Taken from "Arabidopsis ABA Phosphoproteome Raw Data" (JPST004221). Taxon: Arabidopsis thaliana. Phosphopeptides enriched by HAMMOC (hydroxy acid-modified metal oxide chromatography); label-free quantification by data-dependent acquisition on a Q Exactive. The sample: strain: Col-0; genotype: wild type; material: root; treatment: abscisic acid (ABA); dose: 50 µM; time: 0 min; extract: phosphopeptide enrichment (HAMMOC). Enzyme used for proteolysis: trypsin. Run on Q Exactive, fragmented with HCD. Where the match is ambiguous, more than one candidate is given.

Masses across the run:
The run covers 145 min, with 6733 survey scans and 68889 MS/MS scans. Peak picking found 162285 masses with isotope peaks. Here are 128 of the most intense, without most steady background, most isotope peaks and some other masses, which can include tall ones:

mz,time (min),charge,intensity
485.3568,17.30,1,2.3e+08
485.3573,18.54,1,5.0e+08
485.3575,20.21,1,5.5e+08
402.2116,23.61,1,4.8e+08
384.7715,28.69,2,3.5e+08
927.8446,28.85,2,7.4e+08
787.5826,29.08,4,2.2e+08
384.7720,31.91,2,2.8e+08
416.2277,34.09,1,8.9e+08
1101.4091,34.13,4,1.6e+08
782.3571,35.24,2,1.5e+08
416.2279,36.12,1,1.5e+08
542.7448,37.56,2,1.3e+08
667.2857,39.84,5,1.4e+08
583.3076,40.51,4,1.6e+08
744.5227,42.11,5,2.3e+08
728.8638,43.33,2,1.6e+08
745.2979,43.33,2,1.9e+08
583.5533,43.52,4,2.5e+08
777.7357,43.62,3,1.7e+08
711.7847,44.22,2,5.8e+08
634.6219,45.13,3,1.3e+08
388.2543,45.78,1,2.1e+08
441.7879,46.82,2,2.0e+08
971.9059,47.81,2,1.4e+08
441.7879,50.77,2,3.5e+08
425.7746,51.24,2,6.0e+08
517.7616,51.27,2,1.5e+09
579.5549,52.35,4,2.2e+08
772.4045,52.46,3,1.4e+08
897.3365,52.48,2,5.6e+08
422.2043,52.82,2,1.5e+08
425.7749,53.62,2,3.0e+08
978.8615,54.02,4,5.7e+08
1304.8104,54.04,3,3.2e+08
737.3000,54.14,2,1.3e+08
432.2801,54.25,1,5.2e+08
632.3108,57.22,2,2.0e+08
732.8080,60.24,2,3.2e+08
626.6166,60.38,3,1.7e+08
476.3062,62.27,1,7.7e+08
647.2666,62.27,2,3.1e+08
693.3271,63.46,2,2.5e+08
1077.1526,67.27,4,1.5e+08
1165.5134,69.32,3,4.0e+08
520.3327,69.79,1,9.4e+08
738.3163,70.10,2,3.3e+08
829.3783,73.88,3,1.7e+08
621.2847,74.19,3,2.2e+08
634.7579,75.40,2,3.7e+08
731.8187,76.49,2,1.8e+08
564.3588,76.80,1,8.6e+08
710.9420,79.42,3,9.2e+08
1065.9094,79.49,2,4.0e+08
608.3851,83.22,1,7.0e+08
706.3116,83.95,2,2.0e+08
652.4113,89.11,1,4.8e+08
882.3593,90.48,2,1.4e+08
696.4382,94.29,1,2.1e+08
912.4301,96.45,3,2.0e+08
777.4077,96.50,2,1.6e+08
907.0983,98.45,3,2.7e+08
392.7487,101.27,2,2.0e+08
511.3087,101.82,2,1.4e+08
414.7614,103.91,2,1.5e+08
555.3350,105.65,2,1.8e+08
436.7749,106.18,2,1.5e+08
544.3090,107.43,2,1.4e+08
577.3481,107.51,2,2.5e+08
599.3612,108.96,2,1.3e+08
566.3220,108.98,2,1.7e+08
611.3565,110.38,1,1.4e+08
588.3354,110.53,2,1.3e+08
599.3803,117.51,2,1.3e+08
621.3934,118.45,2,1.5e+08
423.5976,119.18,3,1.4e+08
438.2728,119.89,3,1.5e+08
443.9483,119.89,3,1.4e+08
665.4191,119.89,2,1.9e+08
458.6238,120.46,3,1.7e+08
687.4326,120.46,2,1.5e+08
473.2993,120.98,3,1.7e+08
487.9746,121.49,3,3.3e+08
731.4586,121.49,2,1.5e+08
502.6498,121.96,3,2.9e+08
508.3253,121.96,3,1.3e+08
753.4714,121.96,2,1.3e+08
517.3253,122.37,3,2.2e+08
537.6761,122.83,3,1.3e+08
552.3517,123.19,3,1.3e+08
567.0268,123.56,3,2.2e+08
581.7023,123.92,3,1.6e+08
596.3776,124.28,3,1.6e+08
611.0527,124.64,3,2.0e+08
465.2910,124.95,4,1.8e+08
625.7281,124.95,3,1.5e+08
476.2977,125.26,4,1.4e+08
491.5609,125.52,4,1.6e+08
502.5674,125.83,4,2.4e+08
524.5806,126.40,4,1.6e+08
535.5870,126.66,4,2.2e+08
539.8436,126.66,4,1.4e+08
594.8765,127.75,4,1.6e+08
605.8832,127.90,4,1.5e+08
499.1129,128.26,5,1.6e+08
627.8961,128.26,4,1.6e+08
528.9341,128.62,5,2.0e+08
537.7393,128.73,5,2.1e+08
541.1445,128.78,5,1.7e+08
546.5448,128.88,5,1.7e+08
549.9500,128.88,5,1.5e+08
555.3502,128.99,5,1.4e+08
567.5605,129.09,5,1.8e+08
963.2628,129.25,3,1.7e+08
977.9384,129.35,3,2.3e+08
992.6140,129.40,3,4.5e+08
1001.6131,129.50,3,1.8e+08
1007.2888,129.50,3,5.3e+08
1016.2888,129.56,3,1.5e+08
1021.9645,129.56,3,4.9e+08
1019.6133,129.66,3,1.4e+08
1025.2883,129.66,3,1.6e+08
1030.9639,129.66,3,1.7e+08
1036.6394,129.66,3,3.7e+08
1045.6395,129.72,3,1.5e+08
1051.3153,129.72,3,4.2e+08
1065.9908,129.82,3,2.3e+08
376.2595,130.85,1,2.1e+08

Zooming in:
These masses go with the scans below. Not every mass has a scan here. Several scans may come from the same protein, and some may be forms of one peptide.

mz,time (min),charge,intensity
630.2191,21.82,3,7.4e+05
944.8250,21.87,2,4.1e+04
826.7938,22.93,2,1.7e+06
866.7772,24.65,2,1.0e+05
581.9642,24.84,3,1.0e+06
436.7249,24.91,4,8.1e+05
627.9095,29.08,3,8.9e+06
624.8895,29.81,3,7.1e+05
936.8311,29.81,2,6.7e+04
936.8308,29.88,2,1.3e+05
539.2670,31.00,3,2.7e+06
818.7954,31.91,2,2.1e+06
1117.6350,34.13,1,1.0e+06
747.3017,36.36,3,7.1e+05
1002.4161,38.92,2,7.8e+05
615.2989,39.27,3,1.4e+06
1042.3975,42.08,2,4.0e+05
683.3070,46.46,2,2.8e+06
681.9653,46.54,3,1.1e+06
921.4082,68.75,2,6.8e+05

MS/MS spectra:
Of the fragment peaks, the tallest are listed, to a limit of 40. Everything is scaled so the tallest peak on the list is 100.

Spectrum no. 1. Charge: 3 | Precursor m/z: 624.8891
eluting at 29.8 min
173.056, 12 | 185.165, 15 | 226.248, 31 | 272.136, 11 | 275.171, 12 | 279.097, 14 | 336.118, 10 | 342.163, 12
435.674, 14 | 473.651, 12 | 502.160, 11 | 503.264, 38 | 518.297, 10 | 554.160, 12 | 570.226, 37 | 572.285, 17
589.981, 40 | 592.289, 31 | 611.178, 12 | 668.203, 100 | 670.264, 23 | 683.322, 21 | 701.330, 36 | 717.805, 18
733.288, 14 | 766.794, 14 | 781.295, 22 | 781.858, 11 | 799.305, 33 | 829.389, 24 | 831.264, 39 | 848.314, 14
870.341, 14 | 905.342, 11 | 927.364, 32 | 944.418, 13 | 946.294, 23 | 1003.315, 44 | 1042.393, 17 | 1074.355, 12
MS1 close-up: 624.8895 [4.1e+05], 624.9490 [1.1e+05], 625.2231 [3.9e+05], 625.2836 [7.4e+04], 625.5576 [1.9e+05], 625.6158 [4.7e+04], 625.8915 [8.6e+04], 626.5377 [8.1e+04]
Best hit: RDS(+79.97)DGGYDGAES(+79.97)PMQK - 99%
From: Serine/arginine-rich splicing factor RS40 (RS40, P92965)
Peak labels: 173.056 (DG internal) | 272.136 (b2) | 275.171 (y2) | 279.097 (YD internal) | 336.118 (GYD internal) | 435.674 (y7 2+) | 473.651 (b8 2+) | 502.160 (b9 2+) | 503.264 (y4) | 554.160 (b4) | 570.226 (b6-H3PO4) | 572.285 (y5-H3PO4) | 611.178 (b5) | 668.203 (b6) | 670.264 (y5) | 701.330 (y6-H3PO4) | 733.288 (b7-H3PO4) | 781.295 (y6-H2O) | 799.305 (y6) | 829.389 (y8-H3PO4) | 831.264 (b7) | 848.314 (b8-H3PO4) | 870.341 (y7) | 905.342 (b9-H3PO4) | 927.364 (y8) | 944.418 (y9-H3PO4) | 946.294 (b8) | 1003.315 (b9) | 1042.393 (y9) | 1074.355 (b10)

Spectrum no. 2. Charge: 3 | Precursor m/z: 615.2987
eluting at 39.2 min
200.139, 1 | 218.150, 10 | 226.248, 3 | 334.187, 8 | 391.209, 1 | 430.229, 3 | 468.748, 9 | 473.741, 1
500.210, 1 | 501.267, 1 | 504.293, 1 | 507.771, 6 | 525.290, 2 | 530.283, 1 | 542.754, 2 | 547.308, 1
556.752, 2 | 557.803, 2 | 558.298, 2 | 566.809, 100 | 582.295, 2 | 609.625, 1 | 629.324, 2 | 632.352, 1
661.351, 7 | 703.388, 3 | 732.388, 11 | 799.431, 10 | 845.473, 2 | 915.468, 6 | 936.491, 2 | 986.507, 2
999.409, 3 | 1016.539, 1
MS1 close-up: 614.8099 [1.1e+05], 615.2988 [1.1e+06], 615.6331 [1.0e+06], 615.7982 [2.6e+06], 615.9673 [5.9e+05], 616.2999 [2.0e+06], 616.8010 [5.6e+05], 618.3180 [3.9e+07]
Best hit: S(+79.97)KSSVGTTGNLANTEAVK - 30% or SKSS(+79.97)VGTTGNLANTEAVK - 25% or SKS(+79.97)SVGTTGNLANTEAVK - 20% or SKSSVGT(+79.97)TGNLANTEAVK - 10%
From: Protein IQ-DOMAIN 4 (IQD4, F4IUJ7)
Peak labels for the first candidate: 500.210 (b10 2+) | 530.283 (y5-NH3) | 547.308 (y5) | 556.752 (b11 2+) | 609.625 (precursor-NH3 3+) | 629.324 (b7-H3PO4) | 661.351 (y6) | 732.388 (y7) | 845.473 (y8) | 999.409 (b10) | 1016.539 (y10)

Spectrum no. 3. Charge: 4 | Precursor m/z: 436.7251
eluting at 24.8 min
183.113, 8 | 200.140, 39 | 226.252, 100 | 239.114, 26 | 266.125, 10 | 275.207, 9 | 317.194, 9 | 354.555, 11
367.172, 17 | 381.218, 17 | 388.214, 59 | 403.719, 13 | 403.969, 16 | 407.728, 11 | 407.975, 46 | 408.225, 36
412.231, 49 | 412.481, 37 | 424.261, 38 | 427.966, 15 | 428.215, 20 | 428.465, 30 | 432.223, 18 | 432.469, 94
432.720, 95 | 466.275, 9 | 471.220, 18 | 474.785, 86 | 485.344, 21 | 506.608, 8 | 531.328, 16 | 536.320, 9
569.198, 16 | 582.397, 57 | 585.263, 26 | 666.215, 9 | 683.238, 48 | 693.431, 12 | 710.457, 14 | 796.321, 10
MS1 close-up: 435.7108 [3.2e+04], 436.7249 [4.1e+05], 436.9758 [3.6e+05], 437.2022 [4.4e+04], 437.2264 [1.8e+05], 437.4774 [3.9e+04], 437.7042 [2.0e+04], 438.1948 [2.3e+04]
Best hit: KAS(+79.97)SDNLTHQPPLKK - 60% or KASS(+79.97)DNLTHQPPLKK - 35%
From: isocitrate dehydrogenase (NADP(+)) (AT9943_LOCUS3897, A0A7G2E0U0)
Peak labels for the first candidate: 183.113 (b2-NH3) | 200.140 (b2) | 239.114 (TH internal) | 266.125 (HQ internal) | 275.207 (y2) | 354.555 (y9 3+) | 367.172 (THQ internal) | 412.231 (precursor-H3PO4 4+) | 412.481 (precursor-H3PO4 4+ M+1) | 424.261 (y7 2+) | 432.223 (precursor-H2O 4+) | 432.469 (precursor-NH3 4+) | 432.720 (precursor-NH3 4+ M+1) | 466.275 (y8-NH3 2+) | 471.220 (b5-H3PO4) | 474.785 (y8 2+) | 485.344 (y4) | 531.328 (y9 2+) | 569.198 (b5) | 582.397 (y5) | 585.263 (b6-H3PO4) | 666.215 (b6-NH3) | 683.238 (b6) | 693.431 (y6-NH3) | 710.457 (y6) | 796.321 (b7)

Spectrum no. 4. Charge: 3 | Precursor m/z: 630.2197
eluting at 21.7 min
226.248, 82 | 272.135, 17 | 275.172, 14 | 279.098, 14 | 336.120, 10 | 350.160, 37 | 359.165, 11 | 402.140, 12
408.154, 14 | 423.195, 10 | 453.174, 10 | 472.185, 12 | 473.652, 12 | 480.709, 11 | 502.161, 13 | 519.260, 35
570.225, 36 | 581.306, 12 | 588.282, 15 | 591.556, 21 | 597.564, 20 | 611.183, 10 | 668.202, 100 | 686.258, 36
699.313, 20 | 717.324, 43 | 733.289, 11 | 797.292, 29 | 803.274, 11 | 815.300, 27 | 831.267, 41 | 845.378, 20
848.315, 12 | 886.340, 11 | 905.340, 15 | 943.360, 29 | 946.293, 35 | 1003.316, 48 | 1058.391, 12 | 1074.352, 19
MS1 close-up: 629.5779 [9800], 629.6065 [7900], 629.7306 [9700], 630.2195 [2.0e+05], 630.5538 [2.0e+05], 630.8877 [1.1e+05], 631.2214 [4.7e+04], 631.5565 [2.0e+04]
Compared with scan 1, the neutral mass is about 15.99 Da heavier. Recurring here: scan 1's b6, b7, b8, b8 2+, b9, b9 2+, b10 and y2. Moved by the same mass: scan 1's y4 to 519.260, y5 to 686.258, y6 to 815.300, y7 to 886.340, y8 to 943.360.
Best hit: RDS(+79.97)DGGYDGAES(+79.97)PM(+15.99)QK - 99%
From: Serine/arginine-rich splicing factor RS40 (RS40, P92965)
Peak labels: 272.135 (b2) | 275.172 (y2) | 279.098 (YD internal) | 336.120 (GYD internal) | 359.165 (y6-H3PO4 2+) | 408.154 (y6 2+) | 423.195 (y8-H3PO4 2+) | 453.174 (b9-H3PO4 2+) | 472.185 (y8 2+) | 473.652 (b8 2+) | 480.709 (y9-H3PO4 2+) | 502.161 (b9 2+) | 519.260 (y4) | 570.225 (b6-H3PO4) | 588.282 (y5-H3PO4) | 597.564 (precursor-H3PO4 3+) | 611.183 (b5) | 668.202 (b6) | 686.258 (y5) | 717.324 (y6-H3PO4) | 733.289 (b7-H3PO4) | 797.292 (y6-H2O) | 803.274 (a7) | 815.300 (y6) | 831.267 (b7) | 845.378 (y8-H3PO4) | 848.315 (b8-H3PO4) | 886.340 (y7) | 905.340 (b9-H3PO4) | 943.360 (y8) | 946.293 (b8) | 1003.316 (b9) | 1058.391 (y9) | 1074.352 (b10)

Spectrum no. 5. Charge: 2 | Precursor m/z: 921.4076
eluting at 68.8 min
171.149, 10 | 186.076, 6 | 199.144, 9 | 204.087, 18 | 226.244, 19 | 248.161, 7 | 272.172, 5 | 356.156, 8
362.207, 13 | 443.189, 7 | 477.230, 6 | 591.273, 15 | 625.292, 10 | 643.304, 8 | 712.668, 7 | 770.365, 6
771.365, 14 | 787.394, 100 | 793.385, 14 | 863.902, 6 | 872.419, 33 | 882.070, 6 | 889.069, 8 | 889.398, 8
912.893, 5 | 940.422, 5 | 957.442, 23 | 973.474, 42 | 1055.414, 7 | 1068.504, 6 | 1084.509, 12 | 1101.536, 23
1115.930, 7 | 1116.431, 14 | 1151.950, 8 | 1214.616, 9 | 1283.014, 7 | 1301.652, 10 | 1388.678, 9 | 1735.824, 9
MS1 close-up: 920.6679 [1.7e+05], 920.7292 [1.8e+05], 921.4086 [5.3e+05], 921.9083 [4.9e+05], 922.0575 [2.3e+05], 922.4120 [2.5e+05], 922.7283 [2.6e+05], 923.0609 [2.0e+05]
Best hit: SAS(+79.97)QSSIQWPVNNDTK - 75% or S(+79.97)ASQSSIQWPVNNDTK - 20%
From: Protein IQ-DOMAIN 4 (IQD4, F4IUJ7)
Peak labels for the first candidate: 248.161 (y2) | 356.156 (b4-H3PO4) | 443.189 (b5-H3PO4) | 477.230 (y4) | 591.273 (y5) | 643.304 (b7-H3PO4) | 770.365 (y7-NH3) | 771.365 (b8-H3PO4) | 787.394 (y7) | 793.385 (y14-H3PO4 2+) | 872.419 (precursor-H3PO4 2+) | 912.893 (precursor-NH3 2+) | 957.442 (b9-H3PO4) | 973.474 (y8) | 1055.414 (b9) | 1084.509 (y9-NH3) | 1101.536 (y9) | 1214.616 (y10) | 1301.652 (y11) | 1388.678 (y12)

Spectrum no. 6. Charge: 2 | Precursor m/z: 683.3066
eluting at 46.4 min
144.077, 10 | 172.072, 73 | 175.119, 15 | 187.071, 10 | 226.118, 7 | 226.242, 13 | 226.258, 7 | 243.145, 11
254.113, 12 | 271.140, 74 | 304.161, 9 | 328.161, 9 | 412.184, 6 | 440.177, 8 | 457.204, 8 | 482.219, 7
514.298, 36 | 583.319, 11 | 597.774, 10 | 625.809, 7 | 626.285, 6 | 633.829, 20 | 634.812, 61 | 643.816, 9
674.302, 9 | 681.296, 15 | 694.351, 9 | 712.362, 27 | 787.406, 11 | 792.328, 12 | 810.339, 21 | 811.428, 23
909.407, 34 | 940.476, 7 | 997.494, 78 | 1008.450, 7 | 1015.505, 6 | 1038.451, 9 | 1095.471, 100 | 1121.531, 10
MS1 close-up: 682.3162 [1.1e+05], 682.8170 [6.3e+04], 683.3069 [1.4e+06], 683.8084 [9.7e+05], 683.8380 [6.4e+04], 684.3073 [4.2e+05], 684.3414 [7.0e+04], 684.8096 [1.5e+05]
Best hit: NGVGEVES(+79.97)PIER - 99%
From: Serine/arginine-rich splicing factor RS40 (RS40, P92965)
Peak labels: 144.077 (a2) | 172.072 (b2) | 175.119 (y1) | 187.071 (GE internal) | 243.145 (a3) | 254.113 (b3-NH3) | 271.140 (b3) | 304.161 (y2) | 328.161 (b4) | 440.177 (b5-NH3) | 457.204 (b5) | 514.298 (y4) | 583.319 (y5-H3PO4) | 597.774 (y10 2+) | 626.285 (y11 2+) | 674.302 (precursor-H2O 2+) | 681.296 (y5) | 712.362 (y6-H3PO4) | 792.328 (y6-H2O) | 810.339 (y6) | 811.428 (y7-H3PO4) | 909.407 (y7) | 940.476 (y8-H3PO4) | 997.494 (y9-H3PO4) | 1038.451 (y8) | 1095.471 (y9)

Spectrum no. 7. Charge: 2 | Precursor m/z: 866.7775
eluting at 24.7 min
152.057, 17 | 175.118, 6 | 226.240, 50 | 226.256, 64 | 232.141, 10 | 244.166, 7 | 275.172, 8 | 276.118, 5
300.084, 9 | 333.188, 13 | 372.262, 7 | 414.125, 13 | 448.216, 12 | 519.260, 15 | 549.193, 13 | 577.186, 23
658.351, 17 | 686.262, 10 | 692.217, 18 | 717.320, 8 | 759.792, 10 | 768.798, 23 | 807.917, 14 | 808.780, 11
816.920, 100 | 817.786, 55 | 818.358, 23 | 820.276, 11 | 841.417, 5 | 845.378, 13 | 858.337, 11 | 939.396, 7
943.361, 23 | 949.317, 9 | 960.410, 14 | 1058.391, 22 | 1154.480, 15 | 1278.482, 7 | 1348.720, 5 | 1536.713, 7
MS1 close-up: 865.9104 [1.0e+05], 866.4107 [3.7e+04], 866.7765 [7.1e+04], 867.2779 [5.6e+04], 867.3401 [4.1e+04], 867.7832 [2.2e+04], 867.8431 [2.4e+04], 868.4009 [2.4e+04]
Relative to scan 4, the neutral mass is about 156.10 Da lighter. Recurring here: scan 4's y2, y4, y5, y8 and y9.
Best hit: DS(+79.97)DGGYDGAES(+79.97)PM(+15.99)QK - 99%
From: Serine/arginine-rich splicing factor RS40 (RS40, P92965)
Peak labels: 275.172 (y2) | 300.084 (b3-H3PO4) | 414.125 (b5-H3PO4) | 519.260 (y4) | 577.186 (b6-H3PO4) | 686.262 (y5) | 692.217 (b7-H3PO4) | 717.320 (y6-H3PO4) | 817.786 (precursor-H3PO4 2+) | 820.276 (b9-H3PO4) | 845.378 (y8-H3PO4) | 943.361 (y8) | 949.317 (b10-H3PO4) | 960.410 (y9-H3PO4) | 1058.391 (y9) | 1278.482 (y11)

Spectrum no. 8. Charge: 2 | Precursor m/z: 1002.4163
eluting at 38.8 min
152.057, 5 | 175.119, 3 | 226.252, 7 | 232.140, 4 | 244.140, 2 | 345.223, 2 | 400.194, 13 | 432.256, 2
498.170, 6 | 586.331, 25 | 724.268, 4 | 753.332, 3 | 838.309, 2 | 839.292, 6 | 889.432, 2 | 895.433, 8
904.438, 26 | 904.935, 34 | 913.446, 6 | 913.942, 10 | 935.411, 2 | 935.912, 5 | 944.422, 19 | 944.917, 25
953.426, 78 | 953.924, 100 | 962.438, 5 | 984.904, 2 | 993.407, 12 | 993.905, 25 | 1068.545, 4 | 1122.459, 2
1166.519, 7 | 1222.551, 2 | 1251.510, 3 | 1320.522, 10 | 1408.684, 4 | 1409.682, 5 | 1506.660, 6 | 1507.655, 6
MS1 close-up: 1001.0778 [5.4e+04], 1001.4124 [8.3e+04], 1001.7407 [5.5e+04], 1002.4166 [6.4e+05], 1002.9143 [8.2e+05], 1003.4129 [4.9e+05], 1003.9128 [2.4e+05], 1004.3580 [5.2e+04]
Best hit: SRSS(+79.97)PENGQVES(+79.97)PGSIGR - 90% or SRS(+79.97)SPENGQVES(+79.97)PGSIGR - 5%
From: Serine/arginine-rich splicing factor RS40 (RS40, P92965)
Peak labels for the first candidate: 175.119 (y1) | 232.140 (y2) | 244.140 (b2) | 345.223 (y3) | 400.194 (b4-H3PO4) | 432.256 (y4) | 498.170 (b4) | 586.331 (y6) | 724.268 (b6) | 753.332 (y7) | 838.309 (b7) | 953.426 (precursor-H3PO4 2+) | 953.924 (precursor-H3PO4 2+ M+1) | 993.407 (precursor-H2O 2+) | 993.905 (precursor-NH3 2+) | 1068.545 (y11-H3PO4) | 1122.459 (b10) | 1166.519 (y11) | 1251.510 (b11) | 1320.522 (b12-H3PO4) | 1408.684 (y14-H3PO4) | 1409.682 (y14-H3PO4 M+1) | 1506.660 (y14) | 1507.655 (y14 M+1)

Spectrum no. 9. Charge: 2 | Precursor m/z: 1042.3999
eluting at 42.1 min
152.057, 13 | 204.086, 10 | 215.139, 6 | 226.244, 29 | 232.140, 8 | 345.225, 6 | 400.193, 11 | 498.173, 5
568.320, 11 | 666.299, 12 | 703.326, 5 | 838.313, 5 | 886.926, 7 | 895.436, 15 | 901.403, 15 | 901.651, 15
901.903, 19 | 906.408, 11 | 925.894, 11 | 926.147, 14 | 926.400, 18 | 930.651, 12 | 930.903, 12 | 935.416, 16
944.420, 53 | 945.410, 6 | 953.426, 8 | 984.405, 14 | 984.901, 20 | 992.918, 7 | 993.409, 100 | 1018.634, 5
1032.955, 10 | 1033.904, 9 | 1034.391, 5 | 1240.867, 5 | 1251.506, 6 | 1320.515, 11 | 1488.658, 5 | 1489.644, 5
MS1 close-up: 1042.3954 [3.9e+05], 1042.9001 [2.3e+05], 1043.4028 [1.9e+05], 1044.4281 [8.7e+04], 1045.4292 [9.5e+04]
Relative to scan 8, this peptide measures about 79.97 Da heavier. The peaks in common include that scan's b4, b7, b11, y2 and y3. Moved by the same mass: scan 8's y6 to 666.299.
Best hit: SRSS(+79.97)PENGQVES(+79.97)PGS(+79.97)IGR - 75% or S(+79.97)RSSPENGQVES(+79.97)PGS(+79.97)IGR - 10% or SRS(+79.97)SPENGQVES(+79.97)PGS(+79.97)IGR - 5%
From: Serine/arginine-rich splicing factor RS40 (RS40, P92965)
Peak labels for the first candidate: 232.140 (y2) | 345.225 (y3) | 400.193 (b4-H3PO4) | 498.173 (b4) | 568.320 (y6-H3PO4) | 666.299 (y6) | 838.313 (b7) | 993.409 (precursor-H3PO4 2+) | 1251.506 (b11) | 1320.515 (b12-H3PO4) | 1488.658 (y14-H3PO4)

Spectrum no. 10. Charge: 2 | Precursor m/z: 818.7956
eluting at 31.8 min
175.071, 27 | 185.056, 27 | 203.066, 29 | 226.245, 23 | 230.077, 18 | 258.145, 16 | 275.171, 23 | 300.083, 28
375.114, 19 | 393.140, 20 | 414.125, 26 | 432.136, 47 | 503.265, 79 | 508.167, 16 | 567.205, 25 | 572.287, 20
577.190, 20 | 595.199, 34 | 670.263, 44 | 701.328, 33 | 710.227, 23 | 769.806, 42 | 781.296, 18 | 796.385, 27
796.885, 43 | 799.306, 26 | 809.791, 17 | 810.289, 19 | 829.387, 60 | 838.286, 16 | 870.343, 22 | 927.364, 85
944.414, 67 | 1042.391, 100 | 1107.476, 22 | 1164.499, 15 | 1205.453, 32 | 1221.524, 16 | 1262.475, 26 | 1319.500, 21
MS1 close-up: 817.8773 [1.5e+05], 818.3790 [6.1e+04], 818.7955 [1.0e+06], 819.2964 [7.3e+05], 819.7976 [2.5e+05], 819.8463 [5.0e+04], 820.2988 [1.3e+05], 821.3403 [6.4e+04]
Relative to scan 1, the neutral mass is about 236.07 Da lighter. Shared peaks include scan 1's y2, y4, y5, y6, y7, y8 and y9. Shifted by that mass: that scan's b5 to 375.114 (b4 here), b6 to 432.136 (b5 here), b7 to 595.199 (b6 here), b8 to 710.227 (b7 here), b10 to 838.286 (b9 here).
Best hit: DSDGGYDGAES(+79.97)PMQK - 99%
From: Serine/arginine-rich splicing factor RS40 (RS40, P92965)
Peak labels: 175.071 (a2) | 185.056 (b2-H2O) | 203.066 (b2) | 230.077 (DGG internal) | 258.145 (y2-NH3) | 275.171 (y2) | 300.083 (b3-H2O) | 375.114 (b4) | 393.140 (DGGY internal) | 414.125 (b5-H2O) | 432.136 (b5) | 503.265 (y4) | 567.205 (a6) | 572.287 (y5-H3PO4) | 577.190 (b6-H2O) | 595.199 (b6) | 670.263 (y5) | 701.328 (y6-H3PO4) | 710.227 (b7) | 769.806 (precursor-H3PO4 2+) | 781.296 (y6-H2O) | 799.306 (y6) | 809.791 (precursor-H2O 2+) | 810.289 (precursor-NH3 2+) | 829.387 (y8-H3PO4) | 838.286 (b9) | 870.343 (y7) | 927.364 (y8) | 944.414 (y9-H3PO4) | 1042.391 (y9) | 1107.476 (y10-H3PO4) | 1164.499 (y11-H3PO4) | 1205.453 (y10) | 1221.524 (y12-H3PO4) | 1262.475 (y11) | 1319.500 (y12)

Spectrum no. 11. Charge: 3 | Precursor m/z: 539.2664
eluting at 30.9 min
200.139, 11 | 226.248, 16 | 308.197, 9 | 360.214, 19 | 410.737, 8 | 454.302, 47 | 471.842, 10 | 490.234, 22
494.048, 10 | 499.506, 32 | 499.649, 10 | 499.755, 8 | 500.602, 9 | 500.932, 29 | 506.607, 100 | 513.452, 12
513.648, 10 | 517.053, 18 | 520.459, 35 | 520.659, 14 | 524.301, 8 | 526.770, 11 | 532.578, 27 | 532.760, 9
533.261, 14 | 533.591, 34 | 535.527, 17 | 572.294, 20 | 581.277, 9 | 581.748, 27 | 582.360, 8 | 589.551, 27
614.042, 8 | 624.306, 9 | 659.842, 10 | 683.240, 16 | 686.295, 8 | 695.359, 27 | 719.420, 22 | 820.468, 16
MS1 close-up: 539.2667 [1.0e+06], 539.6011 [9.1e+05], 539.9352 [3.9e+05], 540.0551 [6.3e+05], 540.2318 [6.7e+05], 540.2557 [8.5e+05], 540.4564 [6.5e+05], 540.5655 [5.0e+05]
Best hit: KAS(+79.97)SDNLTHQPPLK - 60% or KASS(+79.97)DNLTHQPPLK - 40%
From: isocitrate dehydrogenase (NADP(+)) (AT9943_LOCUS3897, A0A7G2E0U0)
Peak labels for the first candidate: 200.139 (b2) | 308.197 (PPL internal) | 360.214 (y6 2+) | 410.737 (y7 2+) | 454.302 (y4) | 506.607 (precursor-H3PO4 3+) | 524.301 (y9 2+) | 532.760 (b10-H3PO4 2+) | 533.261 (precursor-H2O 3+) | 533.591 (precursor-NH3 3+) | 581.748 (b10 2+) | 582.360 (y5) | 659.842 (y12-H3PO4 2+) | 683.240 (b6) | 695.359 (y13-H3PO4 2+) | 719.420 (y6) | 820.468 (y7)

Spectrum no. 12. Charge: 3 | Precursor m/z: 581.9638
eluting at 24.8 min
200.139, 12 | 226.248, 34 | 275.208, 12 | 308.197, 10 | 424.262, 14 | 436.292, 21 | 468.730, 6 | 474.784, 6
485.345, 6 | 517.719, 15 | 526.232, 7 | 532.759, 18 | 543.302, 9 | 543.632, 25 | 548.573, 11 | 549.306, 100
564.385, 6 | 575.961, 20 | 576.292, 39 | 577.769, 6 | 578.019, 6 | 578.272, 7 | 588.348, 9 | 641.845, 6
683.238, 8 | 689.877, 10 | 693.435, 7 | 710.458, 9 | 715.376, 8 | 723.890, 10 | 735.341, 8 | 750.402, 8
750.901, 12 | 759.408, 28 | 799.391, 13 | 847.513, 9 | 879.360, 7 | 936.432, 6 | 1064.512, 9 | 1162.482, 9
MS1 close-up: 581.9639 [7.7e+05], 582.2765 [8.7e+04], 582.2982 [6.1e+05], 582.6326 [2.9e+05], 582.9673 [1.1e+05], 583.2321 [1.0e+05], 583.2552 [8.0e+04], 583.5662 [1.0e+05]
Best hit: KAS(+79.97)SDNLTHQPPLKK - 60% or KASS(+79.97)DNLTHQPPLKK - 40%
From: isocitrate dehydrogenase (NADP(+)) (AT9943_LOCUS3897, A0A7G2E0U0)
Peak labels for the first candidate: 200.139 (b2) | 275.208 (y2) | 308.197 (PPL internal) | 424.262 (y7 2+) | 436.292 (PPLK internal) | 468.730 (b9-H3PO4 2+) | 474.784 (y8 2+) | 485.345 (y4) | 517.719 (b9 2+) | 532.759 (b10-H3PO4 2+) | 549.306 (precursor-H3PO4 3+) | 575.961 (precursor-H2O 3+) | 576.292 (precursor-NH3 3+) | 588.348 (y10 2+) | 683.238 (b6) | 693.435 (y6-NH3) | 710.458 (y6) | 723.890 (y13-H3PO4 2+) | 735.341 (b13 2+) | 750.402 (b14-H3PO4 2+) | 750.901 (b14-H3PO4 2+ M+1) | 759.408 (y14-H3PO4 2+) | 799.391 (b14 2+) | 847.513 (y7) | 879.360 (b8-H2O) | 1064.512 (b10-H3PO4) | 1162.482 (b10)

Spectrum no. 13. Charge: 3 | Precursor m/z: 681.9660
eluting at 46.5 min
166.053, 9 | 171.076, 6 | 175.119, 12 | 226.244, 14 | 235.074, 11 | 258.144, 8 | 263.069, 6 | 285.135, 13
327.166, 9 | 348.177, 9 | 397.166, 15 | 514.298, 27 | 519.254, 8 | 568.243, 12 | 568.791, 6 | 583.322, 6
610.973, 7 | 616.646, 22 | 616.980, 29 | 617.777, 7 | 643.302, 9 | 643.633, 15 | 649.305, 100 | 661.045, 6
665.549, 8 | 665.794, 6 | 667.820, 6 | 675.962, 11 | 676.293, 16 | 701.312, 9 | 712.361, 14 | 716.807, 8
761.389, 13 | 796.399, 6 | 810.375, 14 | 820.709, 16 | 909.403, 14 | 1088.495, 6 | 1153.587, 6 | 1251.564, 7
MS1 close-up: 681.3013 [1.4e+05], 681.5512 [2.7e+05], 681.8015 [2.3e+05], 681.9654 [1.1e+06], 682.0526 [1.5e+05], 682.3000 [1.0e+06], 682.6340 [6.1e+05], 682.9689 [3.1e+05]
Against scan 6, this peptide measures about 678.28 Da heavier. The peaks in common include that scan's y1, y4 and y7.
Best hit: KES(+79.97)PRN(+0.98)GVGEVES(+79.97)PIER - 90%
From: Serine/arginine-rich splicing factor RS40 (RS40, P92965)
Peak labels: 175.119 (y1) | 258.144 (b2) | 327.166 (b3-H3PO4) | 348.177 (b6-H3PO4 2+) | 397.166 (b6 2+) | 514.298 (y4) | 519.254 (b10-H3PO4 2+) | 568.243 (b10 2+) | 568.791 (b11-H3PO4 2+) | 583.322 (y5-H3PO4) | 617.777 (b11 2+) | 649.305 (precursor-H3PO4 3+) | 675.962 (precursor-H2O 3+) | 676.293 (precursor-NH3 3+) | 712.361 (y6-H3PO4) | 716.807 (b13-H3PO4 2+) | 761.389 (y14-H3PO4 2+) | 810.375 (y14 2+) | 909.403 (y7) | 1153.587 (y11-H3PO4) | 1251.564 (y11)

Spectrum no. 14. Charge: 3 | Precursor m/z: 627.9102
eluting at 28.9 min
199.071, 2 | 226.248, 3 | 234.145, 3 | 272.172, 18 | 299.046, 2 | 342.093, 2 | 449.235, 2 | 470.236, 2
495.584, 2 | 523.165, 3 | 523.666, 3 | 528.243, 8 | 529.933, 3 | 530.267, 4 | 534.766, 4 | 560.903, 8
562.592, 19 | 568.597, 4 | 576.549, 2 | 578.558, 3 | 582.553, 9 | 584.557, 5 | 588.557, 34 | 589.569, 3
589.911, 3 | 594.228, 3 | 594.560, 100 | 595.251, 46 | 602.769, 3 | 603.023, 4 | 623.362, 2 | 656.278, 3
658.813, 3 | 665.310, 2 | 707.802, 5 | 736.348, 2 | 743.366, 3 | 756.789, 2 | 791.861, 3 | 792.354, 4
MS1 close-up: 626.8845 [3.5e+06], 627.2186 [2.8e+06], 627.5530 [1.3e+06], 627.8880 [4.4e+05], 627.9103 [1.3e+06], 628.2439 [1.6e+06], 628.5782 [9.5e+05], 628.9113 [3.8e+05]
Best hit: MS(+79.97)PNHS(+79.97)PFKKES(+79.97)PR - 55%
From: Serine/arginine-rich splicing factor RS40 (RS40, P92965), if the peptide is right
Peak labels: 272.172 (y2) | 299.046 (b2) | 470.236 (y4-H3PO4) | 534.766 (y8 2+) | 595.251 (precursor-H3PO4 3+) | 743.366 (y12-H3PO4 2+) | 756.789 (b12-H3PO4 2+) | 792.354 (y12 2+)

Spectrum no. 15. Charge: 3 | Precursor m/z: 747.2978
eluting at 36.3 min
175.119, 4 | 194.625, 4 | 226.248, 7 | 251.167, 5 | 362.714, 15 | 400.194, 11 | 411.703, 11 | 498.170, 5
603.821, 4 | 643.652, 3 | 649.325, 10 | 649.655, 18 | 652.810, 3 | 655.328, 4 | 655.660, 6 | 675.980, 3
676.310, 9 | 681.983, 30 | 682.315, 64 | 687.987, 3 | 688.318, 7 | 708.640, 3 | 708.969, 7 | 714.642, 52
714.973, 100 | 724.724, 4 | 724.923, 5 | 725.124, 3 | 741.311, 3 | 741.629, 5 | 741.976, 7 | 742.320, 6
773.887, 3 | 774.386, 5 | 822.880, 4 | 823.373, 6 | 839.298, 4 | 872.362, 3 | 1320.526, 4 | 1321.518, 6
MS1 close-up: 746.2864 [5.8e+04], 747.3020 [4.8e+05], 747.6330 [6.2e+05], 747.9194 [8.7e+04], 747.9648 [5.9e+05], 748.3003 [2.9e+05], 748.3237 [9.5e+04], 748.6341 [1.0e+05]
Best hit: SRSS(+79.97)PENGQVES(+79.97)PGS(+79.97)IGRR - 65% or S(+79.97)RSSPENGQVES(+79.97)PGS(+79.97)IGRR - 15% or SRS(+79.97)SPENGQVES(+79.97)PGS(+79.97)IGRR - 5%
From: Serine/arginine-rich splicing factor RS40 (RS40, P92965)
Peak labels for the first candidate: 175.119 (y1) | 194.625 (y3 2+) | 251.167 (y4 2+) | 362.714 (y7-H3PO4 2+) | 400.194 (b4-H3PO4) | 411.703 (y7 2+) | 498.170 (b4) | 652.810 (y12-H3PO4 2+) | 714.642 (precursor-H3PO4 3+) | 714.973 (precursor-H3PO4 3+ M+1) | 741.629 (precursor-NH3 3+) | 822.880 (y15-H3PO4 2+) | 1320.526 (b12-H3PO4)

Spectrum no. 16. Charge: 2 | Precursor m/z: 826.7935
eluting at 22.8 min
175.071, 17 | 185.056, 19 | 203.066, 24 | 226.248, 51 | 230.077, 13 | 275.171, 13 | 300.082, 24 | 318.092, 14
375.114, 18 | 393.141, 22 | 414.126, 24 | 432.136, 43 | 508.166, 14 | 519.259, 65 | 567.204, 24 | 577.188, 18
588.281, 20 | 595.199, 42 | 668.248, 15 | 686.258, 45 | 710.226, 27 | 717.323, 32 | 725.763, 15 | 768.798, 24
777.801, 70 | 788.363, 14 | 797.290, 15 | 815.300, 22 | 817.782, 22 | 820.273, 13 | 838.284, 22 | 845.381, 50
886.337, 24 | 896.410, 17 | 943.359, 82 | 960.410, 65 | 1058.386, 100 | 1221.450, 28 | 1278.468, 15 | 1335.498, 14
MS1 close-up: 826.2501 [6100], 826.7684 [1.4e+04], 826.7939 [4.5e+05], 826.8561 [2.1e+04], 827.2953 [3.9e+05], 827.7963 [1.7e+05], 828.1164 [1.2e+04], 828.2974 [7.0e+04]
Against scan 7, this peptide measures about 79.97 Da lighter. The peaks in common include scan 7's y2, y4, y5, y8, y9 and y11.
Best hit: DSDGGYDGAES(+79.97)PM(+15.99)QK - 99%
From: Serine/arginine-rich splicing factor RS40 (RS40, P92965)
Peak labels: 175.071 (a2) | 185.056 (b2-H2O) | 203.066 (b2) | 230.077 (DGG internal) | 275.171 (y2) | 300.082 (b3-H2O) | 318.092 (b3) | 375.114 (b4) | 393.141 (DGGY internal) | 414.126 (b5-H2O) | 432.136 (b5) | 519.259 (y4) | 567.204 (a6) | 577.188 (b6-H2O) | 588.281 (y5-H3PO4) | 595.199 (b6) | 668.248 (y12 2+) | 686.258 (y5) | 710.226 (b7) | 717.323 (y6-H3PO4) | 725.763 (y13 2+) | 777.801 (precursor-H3PO4 2+) | 788.363 (y7-H3PO4) | 797.290 (y6-H2O) | 815.300 (y6) | 817.782 (precursor-H2O 2+) | 820.273 (b9-H2O) | 838.284 (b9) | 845.381 (y8-H3PO4) | 886.337 (y7) | 943.359 (y8) | 960.410 (y9-H3PO4) | 1058.386 (y9) | 1221.450 (y10) | 1278.468 (y11) | 1335.498 (y12)

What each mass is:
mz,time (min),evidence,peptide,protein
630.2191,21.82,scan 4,RDS(+79.97)DGGYDGAES(+79.97)PM(+15.99)QK,RS40
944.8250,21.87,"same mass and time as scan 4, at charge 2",RDS(+79.97)DGGYDGAES(+79.97)PM(+15.99)QK,RS40
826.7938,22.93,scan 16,DSDGGYDGAES(+79.97)PM(+15.99)QK,RS40
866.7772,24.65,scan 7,DS(+79.97)DGGYDGAES(+79.97)PM(+15.99)QK,RS40
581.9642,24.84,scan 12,KAS(+79.97)SDNLTHQPPLKK (site uncertain),isocitrate dehydrogenase (NADP(+)) (A0A7G2E0U0)
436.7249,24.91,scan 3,KAS(+79.97)SDNLTHQPPLKK (site uncertain),isocitrate dehydrogenase (NADP(+)) (A0A7G2E0U0)
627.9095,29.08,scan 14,MS(+79.97)PNHS(+79.97)PFKKES(+79.97)PR (uncertain),"RS40, if the peptide is right"
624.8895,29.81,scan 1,RDS(+79.97)DGGYDGAES(+79.97)PMQK,RS40
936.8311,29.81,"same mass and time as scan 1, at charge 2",RDS(+79.97)DGGYDGAES(+79.97)PMQK,RS40
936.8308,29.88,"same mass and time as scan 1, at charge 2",RDS(+79.97)DGGYDGAES(+79.97)PMQK,RS40
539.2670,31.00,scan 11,KAS(+79.97)SDNLTHQPPLK (site uncertain),isocitrate dehydrogenase (NADP(+)) (A0A7G2E0U0)
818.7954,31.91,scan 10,DSDGGYDGAES(+79.97)PMQK,RS40
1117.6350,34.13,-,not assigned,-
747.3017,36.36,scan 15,SRSS(+79.97)PENGQVES(+79.97)PGS(+79.97)IGRR (site uncertain),RS40
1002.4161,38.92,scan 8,SRSS(+79.97)PENGQVES(+79.97)PGSIGR (site uncertain),RS40
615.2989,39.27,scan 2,S(+79.97)KSSVGTTGNLANTEAVK (site uncertain),IQD4
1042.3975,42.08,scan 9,SRSS(+79.97)PENGQVES(+79.97)PGS(+79.97)IGR (site uncertain),RS40
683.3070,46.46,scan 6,NGVGEVES(+79.97)PIER,RS40
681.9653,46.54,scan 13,KES(+79.97)PRN(+0.98)GVGEVES(+79.97)PIER,RS40
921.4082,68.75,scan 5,SAS(+79.97)QSSIQWPVNNDTK (site uncertain),IQD4

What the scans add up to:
- Scans 1, 4, 6, 7, 8, 9, 10, 13, 15 and 16: 6 peptides of Serine/arginine-rich splicing factor RS40 (RS40, P92965). These scans cover residues 286-302 and 306-339 of its 350 residues. Scan 14 may belong here too.
- Scans 2 and 5: 2 peptides of Protein IQ-DOMAIN 4 (IQD4, F4IUJ7). These scans cover residues 347-362 and 443-460 of its 527 residues.
- Scans 3, 11 and 12: 2 peptides of isocitrate dehydrogenase (NADP(+)) (AT9943_LOCUS3897, A0A7G2E0U0). These scans cover residues 1542-1556 of its 1637 residues.